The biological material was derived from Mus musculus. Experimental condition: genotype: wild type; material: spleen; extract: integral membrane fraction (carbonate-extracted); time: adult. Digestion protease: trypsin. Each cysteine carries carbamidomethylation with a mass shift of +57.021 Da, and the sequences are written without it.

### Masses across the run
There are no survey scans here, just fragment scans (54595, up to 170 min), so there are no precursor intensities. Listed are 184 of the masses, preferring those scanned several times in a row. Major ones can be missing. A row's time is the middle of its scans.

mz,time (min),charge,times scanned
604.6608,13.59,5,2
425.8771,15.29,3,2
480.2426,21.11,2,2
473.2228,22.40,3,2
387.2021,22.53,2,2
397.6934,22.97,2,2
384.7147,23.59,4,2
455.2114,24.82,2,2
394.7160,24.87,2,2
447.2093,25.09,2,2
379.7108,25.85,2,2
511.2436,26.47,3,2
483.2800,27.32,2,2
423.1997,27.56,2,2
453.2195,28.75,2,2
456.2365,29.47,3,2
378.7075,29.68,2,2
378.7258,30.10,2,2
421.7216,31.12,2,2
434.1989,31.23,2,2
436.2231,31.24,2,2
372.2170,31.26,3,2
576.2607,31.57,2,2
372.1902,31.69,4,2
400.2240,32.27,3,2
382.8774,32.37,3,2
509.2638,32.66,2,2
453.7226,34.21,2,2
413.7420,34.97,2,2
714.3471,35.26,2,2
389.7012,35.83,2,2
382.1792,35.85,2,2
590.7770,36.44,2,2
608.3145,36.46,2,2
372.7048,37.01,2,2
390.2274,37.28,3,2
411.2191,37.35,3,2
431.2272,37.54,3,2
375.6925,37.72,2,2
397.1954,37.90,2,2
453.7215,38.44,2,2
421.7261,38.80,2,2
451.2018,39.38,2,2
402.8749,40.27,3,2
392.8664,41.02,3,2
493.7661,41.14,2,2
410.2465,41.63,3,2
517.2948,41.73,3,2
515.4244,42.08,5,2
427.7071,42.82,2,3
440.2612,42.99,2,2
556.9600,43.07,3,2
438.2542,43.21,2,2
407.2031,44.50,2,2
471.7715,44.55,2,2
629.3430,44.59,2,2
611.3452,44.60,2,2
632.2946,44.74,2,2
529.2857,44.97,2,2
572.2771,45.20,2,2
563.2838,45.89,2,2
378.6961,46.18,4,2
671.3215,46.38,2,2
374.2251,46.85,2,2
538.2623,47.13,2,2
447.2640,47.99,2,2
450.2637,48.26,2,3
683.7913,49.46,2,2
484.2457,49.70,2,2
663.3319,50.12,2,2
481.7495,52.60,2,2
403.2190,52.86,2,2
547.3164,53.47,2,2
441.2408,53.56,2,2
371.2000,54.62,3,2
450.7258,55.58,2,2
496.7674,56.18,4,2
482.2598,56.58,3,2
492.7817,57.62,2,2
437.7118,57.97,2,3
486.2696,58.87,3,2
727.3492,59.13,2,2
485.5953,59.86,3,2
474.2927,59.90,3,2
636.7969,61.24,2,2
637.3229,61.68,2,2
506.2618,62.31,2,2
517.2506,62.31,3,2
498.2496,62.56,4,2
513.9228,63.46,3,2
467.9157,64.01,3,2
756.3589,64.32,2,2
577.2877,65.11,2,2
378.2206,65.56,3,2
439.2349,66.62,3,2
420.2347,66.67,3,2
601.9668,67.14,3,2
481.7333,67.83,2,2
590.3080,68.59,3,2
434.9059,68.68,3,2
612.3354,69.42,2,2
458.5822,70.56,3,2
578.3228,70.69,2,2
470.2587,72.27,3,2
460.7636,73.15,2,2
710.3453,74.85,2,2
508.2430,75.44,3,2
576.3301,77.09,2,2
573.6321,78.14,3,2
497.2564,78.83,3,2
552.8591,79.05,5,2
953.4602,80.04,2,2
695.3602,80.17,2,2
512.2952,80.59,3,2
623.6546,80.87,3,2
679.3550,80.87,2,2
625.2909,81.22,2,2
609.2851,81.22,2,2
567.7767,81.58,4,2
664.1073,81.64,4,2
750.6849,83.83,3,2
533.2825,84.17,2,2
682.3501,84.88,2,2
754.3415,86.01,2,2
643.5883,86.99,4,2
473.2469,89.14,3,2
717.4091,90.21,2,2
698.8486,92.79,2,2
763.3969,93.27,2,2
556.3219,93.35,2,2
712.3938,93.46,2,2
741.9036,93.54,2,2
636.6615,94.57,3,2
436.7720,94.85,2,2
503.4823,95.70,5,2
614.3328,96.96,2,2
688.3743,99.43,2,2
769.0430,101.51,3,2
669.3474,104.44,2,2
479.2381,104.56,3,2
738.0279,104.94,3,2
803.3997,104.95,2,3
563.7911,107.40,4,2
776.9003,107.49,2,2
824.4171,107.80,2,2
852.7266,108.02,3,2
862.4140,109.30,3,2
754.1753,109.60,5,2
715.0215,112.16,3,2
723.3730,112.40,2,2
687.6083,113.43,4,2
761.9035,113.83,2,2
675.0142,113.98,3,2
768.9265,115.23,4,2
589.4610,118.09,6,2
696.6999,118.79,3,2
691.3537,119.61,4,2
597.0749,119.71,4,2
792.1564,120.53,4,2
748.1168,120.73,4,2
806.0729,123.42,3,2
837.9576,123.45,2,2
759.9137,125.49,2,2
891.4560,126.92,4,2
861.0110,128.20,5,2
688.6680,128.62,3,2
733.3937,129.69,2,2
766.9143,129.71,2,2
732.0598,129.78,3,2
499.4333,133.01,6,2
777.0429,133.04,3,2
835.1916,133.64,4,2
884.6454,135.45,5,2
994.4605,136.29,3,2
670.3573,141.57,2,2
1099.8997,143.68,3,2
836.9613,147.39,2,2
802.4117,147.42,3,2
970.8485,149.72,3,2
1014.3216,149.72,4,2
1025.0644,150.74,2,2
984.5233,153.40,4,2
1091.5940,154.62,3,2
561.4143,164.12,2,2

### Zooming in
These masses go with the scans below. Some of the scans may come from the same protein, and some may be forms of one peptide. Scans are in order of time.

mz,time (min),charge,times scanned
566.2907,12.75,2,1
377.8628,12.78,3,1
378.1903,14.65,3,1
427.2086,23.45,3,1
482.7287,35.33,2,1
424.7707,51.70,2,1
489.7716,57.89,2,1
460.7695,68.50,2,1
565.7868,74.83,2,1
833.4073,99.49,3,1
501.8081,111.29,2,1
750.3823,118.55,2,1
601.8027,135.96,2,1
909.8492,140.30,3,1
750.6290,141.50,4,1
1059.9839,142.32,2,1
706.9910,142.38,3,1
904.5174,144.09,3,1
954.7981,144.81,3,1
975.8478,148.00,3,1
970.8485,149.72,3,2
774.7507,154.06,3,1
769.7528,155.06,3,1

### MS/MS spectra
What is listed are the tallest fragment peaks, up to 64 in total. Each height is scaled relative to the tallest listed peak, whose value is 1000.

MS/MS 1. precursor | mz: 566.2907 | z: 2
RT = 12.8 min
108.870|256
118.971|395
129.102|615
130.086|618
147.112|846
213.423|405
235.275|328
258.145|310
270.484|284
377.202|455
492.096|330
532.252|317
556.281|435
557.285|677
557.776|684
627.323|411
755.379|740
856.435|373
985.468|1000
Candidates: {"RVGENAQTEK": "99%"}
Source protein: Blood group Rh(D) polypeptide (Rhd, Q8CF94)
Peak identities:
y1	147.112
y3	377.202
b5	556.281
b6	627.323
b7	755.379
b8	856.435
b9	985.468
y1-H2O	129.102
y1-NH3	130.086
y2-H2O	258.145
parent-H2O^2+	557.285
parent-NH3^2+	557.776

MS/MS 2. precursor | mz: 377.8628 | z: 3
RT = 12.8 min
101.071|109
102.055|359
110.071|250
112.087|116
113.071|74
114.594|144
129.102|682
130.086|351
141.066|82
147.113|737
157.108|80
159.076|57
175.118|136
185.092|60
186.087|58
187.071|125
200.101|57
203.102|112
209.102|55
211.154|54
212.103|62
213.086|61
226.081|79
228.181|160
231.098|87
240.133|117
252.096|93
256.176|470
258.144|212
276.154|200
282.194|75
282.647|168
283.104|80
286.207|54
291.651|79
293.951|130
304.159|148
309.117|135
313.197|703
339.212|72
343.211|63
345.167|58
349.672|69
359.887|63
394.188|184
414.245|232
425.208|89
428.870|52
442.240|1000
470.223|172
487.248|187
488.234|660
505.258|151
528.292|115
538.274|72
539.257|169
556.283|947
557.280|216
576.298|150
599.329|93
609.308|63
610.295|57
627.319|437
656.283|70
The same neutral mass as scan 1, at another charge and at about the same time. The peaks in common include scan 1's b5, b6 and y1.
Candidates: {"RVGENAQTEK": "99%"}
Source protein: Blood group Rh(D) polypeptide (Rhd, Q8CF94)
Peak identities:
y1	147.113
y2	276.154
y4	505.258
y5	576.298
y9^2+	488.234
b2	256.176
b3	313.197
b4	442.240
b5	556.283
b6	627.319
y1-H2O	129.102
y1-NH3	130.086
y2-H2O	258.144
y4-H2O	487.248
b4-NH3	425.208
b5-H2O	538.274
b5-NH3	539.257
b6-H2O	609.308
b6-NH3	610.295
a2	228.181
a4	414.245
a6	599.329
int(GE-CO)	159.076
int(NA)	186.087
int(GE)	187.071
int(AQ)	200.101
int(TE-CO)	203.102
int(TE-H2O)	213.086
int(TE)	231.098
Q immonium	101.071
E immonium	102.055
R-NH3 immonium	112.087

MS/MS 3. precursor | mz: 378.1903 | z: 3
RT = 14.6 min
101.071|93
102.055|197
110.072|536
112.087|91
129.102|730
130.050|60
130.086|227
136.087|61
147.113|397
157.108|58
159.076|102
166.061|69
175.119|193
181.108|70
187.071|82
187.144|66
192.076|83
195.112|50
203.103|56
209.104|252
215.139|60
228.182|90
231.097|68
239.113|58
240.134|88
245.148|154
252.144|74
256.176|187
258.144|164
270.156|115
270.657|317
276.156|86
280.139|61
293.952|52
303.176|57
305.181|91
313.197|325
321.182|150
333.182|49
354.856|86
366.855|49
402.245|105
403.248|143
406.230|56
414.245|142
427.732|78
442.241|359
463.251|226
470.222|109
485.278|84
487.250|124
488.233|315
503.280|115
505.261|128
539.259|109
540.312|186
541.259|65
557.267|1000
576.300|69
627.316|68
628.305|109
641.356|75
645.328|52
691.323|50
Relative to scan 1, this peptide measures about 0.98 Da heavier. Recurring here: scan 1's y1. Shifted by that mass: that scan's b5 to 557.267, b6 to 628.305.
Candidates: {"RVGEN[Deamidated]AQTEK": "99%"}
Source protein: Blood group Rh(D) polypeptide (Rhd, Q8CF94)
Peak identities:
y1	147.113
y2	276.156
y4	505.261
y5	576.300
y6	691.323
b2	256.176
b3	313.197
b4	442.241
b5	557.267
b6	628.305
y1-H2O	129.102
y1-NH3	130.086
y2-H2O	258.144
y4-H2O	487.250
y4-NH3	488.233
y5-NH3^2+	280.139
b5-H2O	539.259
a2	228.182
a4	414.245
Q immonium	101.071
E immonium	102.055
R-NH3 immonium	112.087

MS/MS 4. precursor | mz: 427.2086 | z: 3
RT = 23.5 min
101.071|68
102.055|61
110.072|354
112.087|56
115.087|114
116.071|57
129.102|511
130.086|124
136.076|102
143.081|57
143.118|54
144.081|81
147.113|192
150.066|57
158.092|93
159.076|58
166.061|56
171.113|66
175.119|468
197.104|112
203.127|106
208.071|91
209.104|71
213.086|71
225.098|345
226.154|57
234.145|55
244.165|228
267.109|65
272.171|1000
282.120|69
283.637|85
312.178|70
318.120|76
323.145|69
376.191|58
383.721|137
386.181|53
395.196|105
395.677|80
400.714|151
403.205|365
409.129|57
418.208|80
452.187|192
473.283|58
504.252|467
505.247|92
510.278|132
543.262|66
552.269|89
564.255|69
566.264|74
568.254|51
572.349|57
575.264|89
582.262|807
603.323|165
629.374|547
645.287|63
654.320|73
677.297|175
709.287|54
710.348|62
Candidates: {"NAHEPQVTGGNR": "99%"}
Source protein: Glutamate-rich protein 5 (Erich5, Q8K0S2)
Peak identities:
y1	175.119
y4	403.205
y5	504.252
y6	603.323
b3	323.145
b4	452.187
b6	677.297
y4-NH3	386.181
a2	158.092
Q immonium	101.071
E immonium	102.055
H immonium	110.072
R-NH3 immonium	112.087

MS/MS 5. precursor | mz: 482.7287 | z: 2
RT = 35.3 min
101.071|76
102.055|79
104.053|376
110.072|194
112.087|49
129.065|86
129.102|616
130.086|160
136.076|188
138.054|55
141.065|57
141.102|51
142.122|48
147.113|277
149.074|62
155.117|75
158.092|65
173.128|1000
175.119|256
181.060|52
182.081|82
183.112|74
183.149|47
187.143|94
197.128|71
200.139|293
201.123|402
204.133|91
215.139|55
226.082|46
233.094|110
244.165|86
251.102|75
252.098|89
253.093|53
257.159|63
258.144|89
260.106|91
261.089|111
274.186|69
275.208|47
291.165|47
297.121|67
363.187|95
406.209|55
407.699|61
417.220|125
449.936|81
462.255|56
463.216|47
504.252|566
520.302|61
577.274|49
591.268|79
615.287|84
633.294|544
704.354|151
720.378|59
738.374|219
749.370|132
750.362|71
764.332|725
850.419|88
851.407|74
Candidates: {"SLMESGANR": "99%"}
Source protein: EH domain binding protein 1-like 1 (Ehbp1l1, E9QP49)
Peak identities:
y1	175.119
y4	417.220
y5	504.252
y6	633.294
y7	764.332
b2	201.123
y1-NH3	158.092
y6-H2O	615.287
b2-H2O	183.112
a2	173.128
int(GA-CO)	101.071
int(GA)	129.065
int(ME-CO)	233.094
int(ME)	261.089
E immonium	102.055
M immonium	104.053
R-NH3 immonium	112.087
Looks chimeric with: ITTADVSEK, 2+, precursor 482.25. Ions: y1 147.113, b2 215.139, y3 363.187, y4 462.255, y7 749.370, y8 850.419

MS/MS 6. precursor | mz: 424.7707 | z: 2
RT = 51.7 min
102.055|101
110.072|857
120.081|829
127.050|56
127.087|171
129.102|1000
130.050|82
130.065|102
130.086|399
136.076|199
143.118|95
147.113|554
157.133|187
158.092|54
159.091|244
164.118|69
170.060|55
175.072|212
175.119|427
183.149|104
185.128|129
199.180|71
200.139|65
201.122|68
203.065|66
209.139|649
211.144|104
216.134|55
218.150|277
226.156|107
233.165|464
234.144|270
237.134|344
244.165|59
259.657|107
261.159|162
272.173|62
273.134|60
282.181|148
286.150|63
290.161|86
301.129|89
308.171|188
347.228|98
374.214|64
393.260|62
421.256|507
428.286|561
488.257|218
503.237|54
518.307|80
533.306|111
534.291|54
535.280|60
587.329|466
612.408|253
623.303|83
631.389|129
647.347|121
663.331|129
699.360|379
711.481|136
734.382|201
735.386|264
Candidates: {"HVAIPLAK": "99%"}
Source protein: C-C chemokine receptor type 1 (Ccr1, P51675)
Peak identities:
y1	147.113
y2	218.150
y4	428.286
y6	612.408
y7	711.481
b2	237.134
b3	308.171
b4	421.256
b5	518.307
b5^2+	259.657
b6	631.389
y1-H2O	129.102
y1-NH3	130.086
y2-H2O	200.139
y2-NH3	201.122
b3-H2O	290.161
a2	209.139
a4	393.260
int(AIP)	282.181
H immonium	110.072
Looks chimeric with: DSNWISK, 2+, precursor 425.21. Ions: b2 203.065, y2 234.144, y3 347.228, y4 533.306, y5 647.347, y6 734.382

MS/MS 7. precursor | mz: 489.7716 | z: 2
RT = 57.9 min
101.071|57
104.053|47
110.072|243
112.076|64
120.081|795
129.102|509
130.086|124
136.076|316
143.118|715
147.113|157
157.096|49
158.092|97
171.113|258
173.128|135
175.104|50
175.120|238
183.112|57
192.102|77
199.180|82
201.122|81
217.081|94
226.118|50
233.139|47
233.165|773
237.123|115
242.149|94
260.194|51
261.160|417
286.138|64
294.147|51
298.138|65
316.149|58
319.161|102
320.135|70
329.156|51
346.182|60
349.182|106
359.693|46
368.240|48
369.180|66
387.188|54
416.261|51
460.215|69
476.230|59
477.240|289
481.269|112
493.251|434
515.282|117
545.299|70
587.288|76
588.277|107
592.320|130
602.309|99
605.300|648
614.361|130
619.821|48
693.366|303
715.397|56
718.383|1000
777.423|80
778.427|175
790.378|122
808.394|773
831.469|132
Candidates: {"FLIQQSSR": "99%"}
Source protein: CRKD-binding protein (Trem6l, Q6QX36)
Peak identities:
y1	175.120
y3	349.182
y4	477.240
y5	605.300
y6	718.383
y6^2+	359.693
y7	831.469
b2	261.160
y1-NH3	158.092
y4-NH3	460.215
y5-H2O	587.288
y5-NH3	588.277
y5-H2O^2+	294.147
a2	233.165
int(IQ)	242.149
Q immonium	101.071
F immonium	120.081

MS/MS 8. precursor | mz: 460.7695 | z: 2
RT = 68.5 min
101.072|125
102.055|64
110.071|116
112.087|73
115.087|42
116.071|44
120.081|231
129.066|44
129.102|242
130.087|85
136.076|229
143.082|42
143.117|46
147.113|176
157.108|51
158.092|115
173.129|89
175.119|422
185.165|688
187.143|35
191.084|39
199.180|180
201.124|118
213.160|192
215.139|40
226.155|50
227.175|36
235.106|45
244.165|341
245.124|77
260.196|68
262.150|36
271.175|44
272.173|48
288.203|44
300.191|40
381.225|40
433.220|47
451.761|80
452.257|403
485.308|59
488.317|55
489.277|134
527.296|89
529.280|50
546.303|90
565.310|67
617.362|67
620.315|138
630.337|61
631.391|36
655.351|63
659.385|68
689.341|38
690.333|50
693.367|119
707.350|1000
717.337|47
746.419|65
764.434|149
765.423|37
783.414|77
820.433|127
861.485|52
Candidates: {"RFELLSR": "99%"}
Source protein: EH domain binding protein 1-like 1 (Ehbp1l1, E9QP49)
Peak identities:
y1	175.119
y2	262.150
y4	488.317
y5	617.362
y6	764.434
b3	433.220
b4	546.303
b5	659.385
b6	746.419
y1-H2O	157.108
y1-NH3	158.092
y2-NH3	245.124
b4-NH3	529.280
a5	631.391
parent-H2O^2+	451.761
parent-NH3^2+	452.257
E immonium	102.055
R-NH3 immonium	112.087
F immonium	120.081

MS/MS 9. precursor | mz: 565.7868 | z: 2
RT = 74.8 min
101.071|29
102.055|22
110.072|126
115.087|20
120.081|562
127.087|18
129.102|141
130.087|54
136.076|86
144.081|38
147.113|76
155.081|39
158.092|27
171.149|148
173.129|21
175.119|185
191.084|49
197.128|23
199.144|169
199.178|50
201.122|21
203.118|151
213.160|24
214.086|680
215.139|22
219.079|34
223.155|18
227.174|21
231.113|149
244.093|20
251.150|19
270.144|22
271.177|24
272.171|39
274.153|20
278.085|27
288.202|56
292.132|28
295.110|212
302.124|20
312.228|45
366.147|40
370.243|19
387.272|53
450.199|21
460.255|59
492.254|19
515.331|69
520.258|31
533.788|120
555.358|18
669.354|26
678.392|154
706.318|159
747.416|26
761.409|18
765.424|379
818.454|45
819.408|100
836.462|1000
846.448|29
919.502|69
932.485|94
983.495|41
Candidates: {"FM[Oxidation]ASYQVLR": "99%"}
Source protein: Blood group Rh(D) polypeptide (Rhd, Q8CF94)
Peak identities:
y1	175.119
y2	288.202
y3	387.272
y4	515.331
y5	678.392
y6	765.424
y7	836.462
y8	983.495
y8^2+	492.254
b2	295.110
b3	366.147
y1-NH3	158.092
y2-NH3	271.177
y3-NH3	370.243
y6-H2O	747.416
y7-H2O	818.454
y8-CH4SO	919.502
y8-CH4SO^2+	460.255
b2-CH4SO	231.113
parent-CH4SO^2+	533.788
int(M[Oxidation]A-CO)	191.084
int(VL)	213.160
int(M[Oxidation]A)	219.079
int(ASYQ)	450.199
Q immonium	101.071
F immonium	120.081
Y immonium	136.076
Looks chimeric with: VVLLGEGCVGK, 2+, precursor 565.82. Ions: y1 147.113, b2 199.144, b3 312.228, y5 520.258, y7 706.318, y9 932.485

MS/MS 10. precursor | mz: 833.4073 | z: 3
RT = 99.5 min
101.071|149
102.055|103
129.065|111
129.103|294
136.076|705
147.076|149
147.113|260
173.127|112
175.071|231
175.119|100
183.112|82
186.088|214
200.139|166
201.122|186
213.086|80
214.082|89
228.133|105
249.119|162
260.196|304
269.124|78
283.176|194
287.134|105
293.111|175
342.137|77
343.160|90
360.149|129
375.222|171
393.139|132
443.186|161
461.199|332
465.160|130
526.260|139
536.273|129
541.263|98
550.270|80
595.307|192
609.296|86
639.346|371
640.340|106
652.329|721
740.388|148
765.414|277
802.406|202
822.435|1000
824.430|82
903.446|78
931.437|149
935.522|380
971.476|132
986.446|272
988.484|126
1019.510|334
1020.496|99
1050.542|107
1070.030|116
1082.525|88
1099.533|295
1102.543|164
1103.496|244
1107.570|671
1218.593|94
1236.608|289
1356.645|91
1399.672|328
Candidates: {"SSGQTPGKENIYEGDLGLGGYDLK": "99%"}
Source protein: Sodium/hydrogen exchanger 9 (Slc9a9, Q8BZ00)
Peak identities:
y1	147.113
y2	260.196
y3	375.222
y5	595.307
y6	652.329
y7	765.414
y8	822.435
y9	935.522
y10	1050.542
y11	1107.570
y12	1236.608
y13	1399.672
y19^2+	1019.510
y20^2+	1070.030
b2	175.071
b4	360.149
b5	461.199
b10	986.446
b11	1099.533
b11^2+	550.270
y1-H2O	129.103
y12-H2O	1218.593
b3-H2O	214.082
b4-H2O	342.137
b5-H2O	443.186
b11-H2O^2+	541.263
a2	147.076
int(GQ)	186.088
int(NI-CO)	200.139
int(NI)	228.133
int(GQT-H2O)	269.124
int(PGK)	283.176
int(GQT)	287.134
int(YE)	293.111
int(GDLG)	343.160
int(GGYD)	393.139
int(YEGD)	465.160
int(PGKEN)	526.260
int(PGKENI)	639.346
Q immonium	101.071
E immonium	102.055
Y immonium	136.076

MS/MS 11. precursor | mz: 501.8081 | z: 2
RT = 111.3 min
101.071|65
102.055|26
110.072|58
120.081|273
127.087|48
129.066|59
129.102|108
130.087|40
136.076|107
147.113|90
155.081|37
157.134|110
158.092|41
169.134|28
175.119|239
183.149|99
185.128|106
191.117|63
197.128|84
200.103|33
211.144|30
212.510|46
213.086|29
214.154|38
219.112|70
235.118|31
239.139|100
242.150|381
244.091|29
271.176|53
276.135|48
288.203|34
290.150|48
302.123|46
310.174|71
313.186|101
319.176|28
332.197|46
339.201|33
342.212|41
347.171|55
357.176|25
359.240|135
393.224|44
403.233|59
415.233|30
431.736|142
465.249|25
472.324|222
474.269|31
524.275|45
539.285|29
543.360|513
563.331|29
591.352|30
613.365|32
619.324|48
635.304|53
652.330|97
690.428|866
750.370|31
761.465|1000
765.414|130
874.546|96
Candidates: {"GAIAFALAIR": "99%"}
Source protein: Sodium/hydrogen exchanger 9 (Slc9a9, Q8BZ00)
Peak identities:
y1	175.119
y2	288.203
y3	359.240
y4	472.324
y5	543.360
y6	690.428
y7	761.465
y8	874.546
b2	129.066
b3	242.150
b4	313.186
y1-NH3	158.092
y2-NH3	271.176
y3-NH3	342.212
a2	101.071
a3	214.154
int(AI-CO)	157.134
int(AI)	185.128
int(AF-CO)	191.117
int(AF)	219.112
int(AFA)	290.150
int(IAF)	332.197
int(AIAF)	403.233
F immonium	120.081

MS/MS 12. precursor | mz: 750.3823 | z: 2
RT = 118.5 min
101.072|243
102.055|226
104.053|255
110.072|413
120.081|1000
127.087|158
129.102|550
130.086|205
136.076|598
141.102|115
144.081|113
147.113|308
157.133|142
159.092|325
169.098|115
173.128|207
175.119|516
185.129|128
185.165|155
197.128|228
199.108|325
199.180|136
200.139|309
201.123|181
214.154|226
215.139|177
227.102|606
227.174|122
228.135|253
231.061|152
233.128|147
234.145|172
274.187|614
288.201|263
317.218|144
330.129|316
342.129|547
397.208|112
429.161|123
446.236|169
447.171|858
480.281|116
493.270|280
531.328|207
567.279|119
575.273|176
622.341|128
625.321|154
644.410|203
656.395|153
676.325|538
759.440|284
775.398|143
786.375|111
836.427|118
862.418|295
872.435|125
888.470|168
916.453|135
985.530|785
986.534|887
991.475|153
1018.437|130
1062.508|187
Candidates: {"QIDNLCYLFVSK": "90%"}
Source protein: CRKD-binding protein (Trem6l, Q6QX36)
Peak identities:
y1	147.113
y2	234.145
y4	480.281
y7	916.453
y1-H2O	129.102
y1-NH3	130.086
b5-NH3	567.279
a1	101.072
a2	214.154
F immonium	120.081
Y immonium	136.076

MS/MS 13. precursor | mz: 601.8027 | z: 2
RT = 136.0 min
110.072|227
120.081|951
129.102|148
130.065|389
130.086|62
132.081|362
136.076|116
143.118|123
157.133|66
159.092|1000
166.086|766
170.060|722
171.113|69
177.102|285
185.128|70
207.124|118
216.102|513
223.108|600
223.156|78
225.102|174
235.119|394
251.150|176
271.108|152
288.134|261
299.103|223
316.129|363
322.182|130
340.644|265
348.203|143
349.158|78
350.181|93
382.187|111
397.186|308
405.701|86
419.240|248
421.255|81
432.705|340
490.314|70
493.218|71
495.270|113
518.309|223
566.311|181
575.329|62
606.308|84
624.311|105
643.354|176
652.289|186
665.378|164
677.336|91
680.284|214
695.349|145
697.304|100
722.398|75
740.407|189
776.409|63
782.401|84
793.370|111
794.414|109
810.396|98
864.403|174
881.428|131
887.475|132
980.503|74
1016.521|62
Candidates: {"WEFPHLAVGF": "99%"}
Source protein: Blood group Rh(D) polypeptide (Rhd, Q8CF94)
Peak identities:
y1	166.086
y2	223.108
y6	643.354
y7	740.407
y8	887.475
y9	1016.521
b2	316.129
b5	697.304
b5^2+	349.158
b6	810.396
b6^2+	405.701
b7	881.428
b8	980.503
a2	288.134
a6	782.401
int(PHL)	348.203
int(FPH)	382.187
int(PHLA)	419.240
int(HLAV)	421.255
int(FPHL)	495.270
int(PHLAV)	518.309
int(PHLAVG)	575.329
H immonium	110.072
F immonium	120.081
W immonium	159.092

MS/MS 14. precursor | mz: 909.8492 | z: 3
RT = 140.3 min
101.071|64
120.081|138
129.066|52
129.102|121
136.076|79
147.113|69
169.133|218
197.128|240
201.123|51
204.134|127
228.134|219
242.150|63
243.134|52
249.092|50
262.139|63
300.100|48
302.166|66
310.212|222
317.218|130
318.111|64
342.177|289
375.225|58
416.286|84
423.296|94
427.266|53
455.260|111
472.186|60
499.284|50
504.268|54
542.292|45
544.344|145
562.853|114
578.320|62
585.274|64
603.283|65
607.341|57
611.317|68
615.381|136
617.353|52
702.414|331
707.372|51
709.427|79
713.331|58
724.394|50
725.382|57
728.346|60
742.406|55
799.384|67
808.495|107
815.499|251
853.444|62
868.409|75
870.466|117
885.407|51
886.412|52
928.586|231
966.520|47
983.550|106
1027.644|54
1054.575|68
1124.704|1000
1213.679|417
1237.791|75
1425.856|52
Candidates: {"INNLSSIQIATM[Oxidation]STLPVLISAGAVLGK": "99%"}
Source protein: Blood group Rh(D) polypeptide (Rhd, Q8CF94)
Peak identities:
y1	147.113
y2	204.134
y3	317.218
y4	416.286
y6	544.344
y7	615.381
y8	702.414
y9	815.499
y10	928.586
y11	1027.644
y12	1124.704
y12^2+	562.853
y13	1237.791
y15	1425.856
b2	228.134
b3	342.177
b4	455.260
b5	542.292
b7	742.406
b8	870.466
b9	983.550
b10	1054.575
y1-H2O	129.102
b6-H2O	611.317
b7-H2O	724.394
b7-NH3	725.382
b8-NH3	853.444
b9-NH3	966.520
a4	427.266
int(AG)	129.066
int(PV-CO)	169.133
int(PV)	197.128
int(LS)	201.123
int(IQ)	242.150
int(LPV)	310.212
int(LPVL)	423.296
Q immonium	101.071
Looks chimeric with: EHEAFLASLAGAQEDFNYLLELDK, 3+, precursor 908.45. Ions: y2 262.139, y3 375.225, y4 504.268, y5 617.353, b8 885.407

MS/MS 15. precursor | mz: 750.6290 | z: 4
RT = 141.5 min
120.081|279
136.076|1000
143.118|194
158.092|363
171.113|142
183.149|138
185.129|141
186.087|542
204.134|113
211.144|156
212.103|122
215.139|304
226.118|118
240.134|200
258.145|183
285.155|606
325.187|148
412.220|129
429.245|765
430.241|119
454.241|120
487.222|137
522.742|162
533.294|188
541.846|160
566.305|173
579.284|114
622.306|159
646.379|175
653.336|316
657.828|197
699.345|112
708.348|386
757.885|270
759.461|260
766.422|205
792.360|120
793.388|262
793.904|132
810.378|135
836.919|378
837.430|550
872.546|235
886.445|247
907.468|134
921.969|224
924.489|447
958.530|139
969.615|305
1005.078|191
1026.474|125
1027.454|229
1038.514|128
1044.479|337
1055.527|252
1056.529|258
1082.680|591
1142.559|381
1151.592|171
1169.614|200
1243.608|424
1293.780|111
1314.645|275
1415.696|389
Candidates: {"NAVFNTYYALAVSAVTATSMSALSHPQGK": "99%"}
Source protein: Blood group Rh(D) polypeptide (Rhd, Q8CF94)
Peak identities:
y2	204.134
y4	429.245
y5	566.305
y6	653.336
y7	766.422
y9	924.489
y10	1055.527
y11	1142.559
y12	1243.608
y12^2+	622.306
y13	1314.645
y13^2+	657.828
y14	1415.696
y14^2+	708.348
y15^2+	757.885
y17^2+	836.919
y18^2+	886.445
y19^2+	921.969
b2	186.087
b3	285.155
b7	810.378
b9	1044.479
y4-NH3	412.220
y9-NH3	907.468
y14-H2O^2+	699.345
b7-H2O	792.360
b9-H2O	1026.474
b9-NH3	1027.454
a2	158.092
int(AV-CO)	143.118
int(AV)	171.113
int(AL)	185.129
int(PQ)	226.118
int(AVS-H2O)	240.134
int(AVS)	258.145
F immonium	120.081
Y immonium	136.076
y10 13C	1056.529

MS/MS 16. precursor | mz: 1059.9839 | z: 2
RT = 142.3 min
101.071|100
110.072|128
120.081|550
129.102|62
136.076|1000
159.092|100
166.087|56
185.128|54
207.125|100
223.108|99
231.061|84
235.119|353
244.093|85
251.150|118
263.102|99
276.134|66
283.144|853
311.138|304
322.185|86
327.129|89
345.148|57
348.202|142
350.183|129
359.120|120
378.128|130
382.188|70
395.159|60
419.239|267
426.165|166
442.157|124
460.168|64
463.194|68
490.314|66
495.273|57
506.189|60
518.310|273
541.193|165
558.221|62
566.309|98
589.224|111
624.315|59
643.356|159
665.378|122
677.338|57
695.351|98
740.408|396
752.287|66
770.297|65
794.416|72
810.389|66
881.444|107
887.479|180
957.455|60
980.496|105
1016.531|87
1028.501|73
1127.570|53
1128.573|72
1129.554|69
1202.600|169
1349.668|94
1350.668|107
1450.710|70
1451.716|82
Compared with scan 13, this peptide measures about 916.36 Da heavier. Shared peaks include that scan's y1, y2, y6, y7, y8 and y9.
Candidates: {"YFDDQTFWEFPHLAVGF": "99%"}
Source protein: Blood group Rh(D) polypeptide (Rhd, Q8CF94)
Peak identities:
y1	166.087
y2	223.108
y6	643.356
y7	740.408
y8	887.479
y9	1016.531
y10	1202.600
y11	1349.668
y12	1450.710
b2	311.138
b3	426.165
b4	541.193
b6	770.297
b6-H2O	752.287
a2	283.144
int(LA)	185.128
int(PH-CO)	207.125
int(DD)	231.061
int(PH)	235.119
int(DQ)	244.093
int(HL)	251.150
int(FD)	263.102
int(HLA)	322.185
int(PHL)	348.202
int(DDQ)	359.120
int(FDD)	378.128
int(FPH)	382.188
int(PHLA)	419.239
int(DDQT)	460.168
int(FPHL)	495.273
int(FDDQ)	506.189
int(PHLAV)	518.310
Q immonium	101.071
H immonium	110.072
F immonium	120.081
Y immonium	136.076
W immonium	159.092
y11 13C	1350.668
y12 13C	1451.716

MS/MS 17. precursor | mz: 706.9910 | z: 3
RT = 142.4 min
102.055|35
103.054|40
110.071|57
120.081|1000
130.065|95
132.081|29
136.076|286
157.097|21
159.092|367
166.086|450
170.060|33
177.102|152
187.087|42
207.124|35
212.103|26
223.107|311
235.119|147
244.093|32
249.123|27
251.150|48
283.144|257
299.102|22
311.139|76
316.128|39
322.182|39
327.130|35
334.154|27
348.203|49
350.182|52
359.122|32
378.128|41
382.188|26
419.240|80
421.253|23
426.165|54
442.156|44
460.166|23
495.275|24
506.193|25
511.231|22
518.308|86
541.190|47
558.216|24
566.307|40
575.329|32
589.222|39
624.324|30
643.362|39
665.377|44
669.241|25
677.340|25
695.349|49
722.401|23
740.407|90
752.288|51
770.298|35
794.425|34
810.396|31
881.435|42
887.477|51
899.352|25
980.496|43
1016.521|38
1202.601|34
Same neutral mass as scan 16, at another charge and at about the same time. Recurring here: scan 16's b6, y1, y2, y6, y7, y8, y9 and y10.
Candidates: {"YFDDQTFWEFPHLAVGF": "99%"}
Source protein: Blood group Rh(D) polypeptide (Rhd, Q8CF94)
Peak identities:
y1	166.086
y2	223.107
y6	643.362
y7	740.407
y8	887.477
y9	1016.521
y10	1202.601
b2	311.139
b3	426.165
b4	541.190
b6	770.298
b6-H2O	752.288
b7-H2O	899.352
a2	283.144
int(VG)	157.097
int(PH-CO)	207.124
int(PH)	235.119
int(DQ)	244.093
int(TF)	249.123
int(HL)	251.150
int(WE)	316.128
int(FW)	334.154
int(PHL)	348.203
int(DDQ)	359.122
int(FDD)	378.128
int(FPH)	382.188
int(PHLA)	419.240
int(HLAV)	421.253
int(DDQT)	460.166
int(FPHL)	495.275
int(EFPH)	511.231
int(PHLAV)	518.308
int(PHLAVG)	575.329
E immonium	102.055
H immonium	110.071
F immonium	120.081
Y immonium	136.076
W immonium	159.092

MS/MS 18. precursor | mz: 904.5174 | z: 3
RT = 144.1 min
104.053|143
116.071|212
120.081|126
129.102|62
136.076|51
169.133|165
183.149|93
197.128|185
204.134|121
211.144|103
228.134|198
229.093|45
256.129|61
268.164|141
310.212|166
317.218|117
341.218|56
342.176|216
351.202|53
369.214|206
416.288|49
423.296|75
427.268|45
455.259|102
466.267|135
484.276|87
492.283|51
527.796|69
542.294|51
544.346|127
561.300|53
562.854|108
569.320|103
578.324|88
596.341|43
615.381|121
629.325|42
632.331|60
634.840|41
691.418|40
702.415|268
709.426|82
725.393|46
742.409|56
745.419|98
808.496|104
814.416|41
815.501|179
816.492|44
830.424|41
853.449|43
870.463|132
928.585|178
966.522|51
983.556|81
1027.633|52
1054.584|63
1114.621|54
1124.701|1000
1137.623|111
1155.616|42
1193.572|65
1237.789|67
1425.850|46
Against scan 14, this peptide measures about 16.00 Da lighter. The peaks in common include that scan's y8, y9, y10, y11, y12, y12^2+, y13 and y15.
Candidates: {"INNLSSIQIATMSTLPVLISAGAVLGK": "99%"}
Source protein: Blood group Rh(D) polypeptide (Rhd, Q8CF94)
Peak identities:
y2	204.134
y3	317.218
y4	416.288
y6	544.346
y7	615.381
y8	702.415
y9	815.501
y10	928.585
y11	1027.633
y12	1124.701
y12^2+	562.854
y13	1237.789
y15	1425.850
b2	228.134
b3	342.176
b4	455.259
b5	542.294
b6	629.325
b7	742.409
b8	870.463
b9	983.556
b10	1054.584
b11	1155.616
y1-H2O	129.102
b7-NH3	725.393
b8-NH3	853.449
b9-NH3	966.522
b11-H2O	1137.623
a4	427.268
int(PV-CO)	169.133
int(LP-CO)	183.149
int(PV)	197.128
int(LP)	211.144
int(NN)	229.093
int(LPV)	310.212
int(GAVL)	341.218
int(LPVL)	423.296
M immonium	104.053
Looks chimeric with: VMALGMQVLILNCGVQQILAGEVTR, 3+, precursor 905.16. Ions: y5 561.300, y6 632.331, y7 745.419, b8 830.424, y10 1114.621

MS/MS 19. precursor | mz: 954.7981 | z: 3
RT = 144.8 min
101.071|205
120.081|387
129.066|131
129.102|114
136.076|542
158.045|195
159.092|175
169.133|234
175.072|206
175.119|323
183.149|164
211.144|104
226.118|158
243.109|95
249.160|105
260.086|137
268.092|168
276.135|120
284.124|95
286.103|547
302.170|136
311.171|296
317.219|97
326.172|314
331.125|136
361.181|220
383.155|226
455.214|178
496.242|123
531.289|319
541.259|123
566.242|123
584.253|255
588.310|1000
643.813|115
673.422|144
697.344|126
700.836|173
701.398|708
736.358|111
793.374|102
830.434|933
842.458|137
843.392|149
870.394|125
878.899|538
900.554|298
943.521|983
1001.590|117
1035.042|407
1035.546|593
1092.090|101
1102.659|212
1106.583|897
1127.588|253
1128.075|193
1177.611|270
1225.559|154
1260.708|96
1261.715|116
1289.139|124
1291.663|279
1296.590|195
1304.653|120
Candidates: unidentified
Several fragments fit a peptide of similar m/z: SGDAPITVQQLGTAYVSATTGAVATALGLK, 3+, precursor 954.51. Ions: b3 260.086, y3 317.219, b4 331.125, b6 541.259, y7 673.422, y10 900.554, y14 1260.708

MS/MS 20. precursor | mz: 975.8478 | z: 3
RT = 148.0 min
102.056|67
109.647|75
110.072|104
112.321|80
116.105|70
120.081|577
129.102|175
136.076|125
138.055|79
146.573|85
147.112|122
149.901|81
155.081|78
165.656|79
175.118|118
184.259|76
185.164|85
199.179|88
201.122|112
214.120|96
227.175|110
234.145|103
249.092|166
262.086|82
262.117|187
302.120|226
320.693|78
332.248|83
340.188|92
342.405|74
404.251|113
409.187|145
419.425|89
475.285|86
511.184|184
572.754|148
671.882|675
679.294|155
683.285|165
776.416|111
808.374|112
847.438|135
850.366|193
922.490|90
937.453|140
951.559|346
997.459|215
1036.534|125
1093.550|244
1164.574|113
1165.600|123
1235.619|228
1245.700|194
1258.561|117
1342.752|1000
Candidates: {"M[Oxidation]TFDPEIFFNVLLPPIIFHAGYSLK": "90%"}
Source protein: Sodium/hydrogen exchanger 9 (Slc9a9, Q8BZ00)
Peak identities:
y1	147.112
y8	922.490
y11	1245.700
y12	1342.752
y12^2+	671.882
b2	249.092
b4	511.184
b7	850.366
b10	1258.561
y1-H2O	129.102
int(LL-CO)	199.179
int(SL)	201.122
int(NV)	214.120
int(LL)	227.175
int(FN)	262.117
int(PEI)	340.188
int(FFN)	409.187
E immonium	102.056
H immonium	110.072
F immonium	120.081
Y immonium	136.076

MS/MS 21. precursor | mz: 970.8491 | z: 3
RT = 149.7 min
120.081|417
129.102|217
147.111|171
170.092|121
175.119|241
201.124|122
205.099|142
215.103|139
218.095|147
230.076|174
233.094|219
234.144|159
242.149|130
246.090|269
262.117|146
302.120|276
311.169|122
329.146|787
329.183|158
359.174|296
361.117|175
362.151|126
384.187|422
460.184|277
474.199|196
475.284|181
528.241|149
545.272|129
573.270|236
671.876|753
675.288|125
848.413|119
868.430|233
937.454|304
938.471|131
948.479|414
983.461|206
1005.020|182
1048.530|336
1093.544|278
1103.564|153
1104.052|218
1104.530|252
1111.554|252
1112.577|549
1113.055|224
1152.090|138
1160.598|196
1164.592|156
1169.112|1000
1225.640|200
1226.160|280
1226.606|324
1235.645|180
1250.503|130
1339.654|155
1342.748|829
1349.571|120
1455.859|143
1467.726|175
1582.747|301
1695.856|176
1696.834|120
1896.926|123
Candidates: {"MTFDPEIFFNVLLPPIIFHAGYSLK selected as M+1": "60%"}
Source protein: Sodium/hydrogen exchanger 9 (Slc9a9, Q8BZ00), if the peptide is right
Peak identities:
y1	147.111
y12	1342.748
y12^2+	671.876
b2	233.094
y1-H2O	129.102
y6-NH3^2+	311.169
b3-H2O	362.151
a2	205.099
F immonium	120.081

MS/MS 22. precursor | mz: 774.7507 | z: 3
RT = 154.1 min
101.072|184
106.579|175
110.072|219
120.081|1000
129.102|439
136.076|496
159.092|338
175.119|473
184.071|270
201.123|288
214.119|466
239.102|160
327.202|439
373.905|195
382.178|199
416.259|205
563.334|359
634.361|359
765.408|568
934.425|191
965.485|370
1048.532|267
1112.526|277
Candidates: {"VNLVQLTVMVLM[Oxidation]EAMAFGAIR": "90%"}
Source protein: Blood group Rh(D) polypeptide (Rhd, Q8CF94)
Peak identities:
y1	175.119
y4	416.259
y5	563.334
y6	634.361
y7	765.408
y9	965.485
y10	1112.526
b2	214.119
b3	327.202
int(TV)	201.123
Q immonium	101.072
F immonium	120.081

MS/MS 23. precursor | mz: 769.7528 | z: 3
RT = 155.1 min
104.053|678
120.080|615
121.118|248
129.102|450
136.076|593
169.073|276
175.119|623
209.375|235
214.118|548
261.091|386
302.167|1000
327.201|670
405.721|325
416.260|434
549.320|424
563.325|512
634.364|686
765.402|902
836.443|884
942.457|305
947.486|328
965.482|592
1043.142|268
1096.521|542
Candidates: {"VNLVQLTVMVLMEAMAFGAIR selected as M+1": "99%"}
Source protein: Blood group Rh(D) polypeptide (Rhd, Q8CF94)
Peak identities:
y1	175.119
y4	416.260
y5	563.325
y6	634.364
y7	765.402
y8	836.443
y9	965.482
y10	1096.521
b2	214.118
b3	327.201
int(ME)	261.091
M immonium	104.053
F immonium	120.080

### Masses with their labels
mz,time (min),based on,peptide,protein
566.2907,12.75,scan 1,RVGENAQTEK,Rhd
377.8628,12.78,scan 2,RVGENAQTEK,Rhd
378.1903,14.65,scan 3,RVGEN[Deamidated]AQTEK,Rhd
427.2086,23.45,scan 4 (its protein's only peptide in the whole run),NAHEPQVTGGNR,Erich5 (rests on one peptide)
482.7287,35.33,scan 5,SLMESGANR,Ehbp1l1
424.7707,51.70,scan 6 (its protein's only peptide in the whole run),HVAIPLAK,Ccr1 (rests on one peptide)
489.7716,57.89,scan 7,FLIQQSSR,Trem6l
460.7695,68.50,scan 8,RFELLSR,Ehbp1l1
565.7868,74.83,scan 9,FM[Oxidation]ASYQVLR,Rhd
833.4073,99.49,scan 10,SSGQTPGKENIYEGDLGLGGYDLK,Slc9a9
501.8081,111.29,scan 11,GAIAFALAIR,Slc9a9
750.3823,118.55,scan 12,QIDNLCYLFVSK,Trem6l
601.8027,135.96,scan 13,WEFPHLAVGF,Rhd
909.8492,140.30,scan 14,INNLSSIQIATM[Oxidation]STLPVLISAGAVLGK,Rhd
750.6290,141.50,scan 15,NAVFNTYYALAVSAVTATSMSALSHPQGK,Rhd
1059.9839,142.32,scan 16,YFDDQTFWEFPHLAVGF,Rhd
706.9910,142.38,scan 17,YFDDQTFWEFPHLAVGF,Rhd
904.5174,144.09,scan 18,INNLSSIQIATMSTLPVLISAGAVLGK,Rhd
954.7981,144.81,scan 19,not assigned,-
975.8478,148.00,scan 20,M[Oxidation]TFDPEIFFNVLLPPIIFHAGYSLK,Slc9a9
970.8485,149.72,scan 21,MTFDPEIFFNVLLPPIIFHAGYSLK selected as M+1 (uncertain),"Slc9a9, if the peptide is right"
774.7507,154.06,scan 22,VNLVQLTVMVLM[Oxidation]EAMAFGAIR,Rhd
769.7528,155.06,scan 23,VNLVQLTVMVLMEAMAFGAIR selected as M+1,Rhd

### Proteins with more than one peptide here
- Scans 1, 2, 3, 9, 13, 14, 15, 16, 17, 18, 22 and 23: 7 peptides of Blood group Rh(D) polypeptide (Rhd, Q8CF94). These scans cover residues 43-51, 106-153, 193-202, 239-267 and 402-418 of its 418 residues.
- Scans 5 and 8: 2 peptides of EH domain binding protein 1-like 1 (Ehbp1l1, E9QP49). These scans cover residues 1585-1593 and 1632-1638 of its 1718 residues.
- Scans 7 and 12: 2 peptides of CRKD-binding protein (Trem6l, Q6QX36). These scans cover residues 57-68 and 75-82 of its 289 residues.
- Scans 10, 11 and 20: 3 peptides of Sodium/hydrogen exchanger 9 (Slc9a9, Q8BZ00). These scans cover residues 127-151, 442-451 and 610-633 of its 644 residues. Scan 21 may belong here too.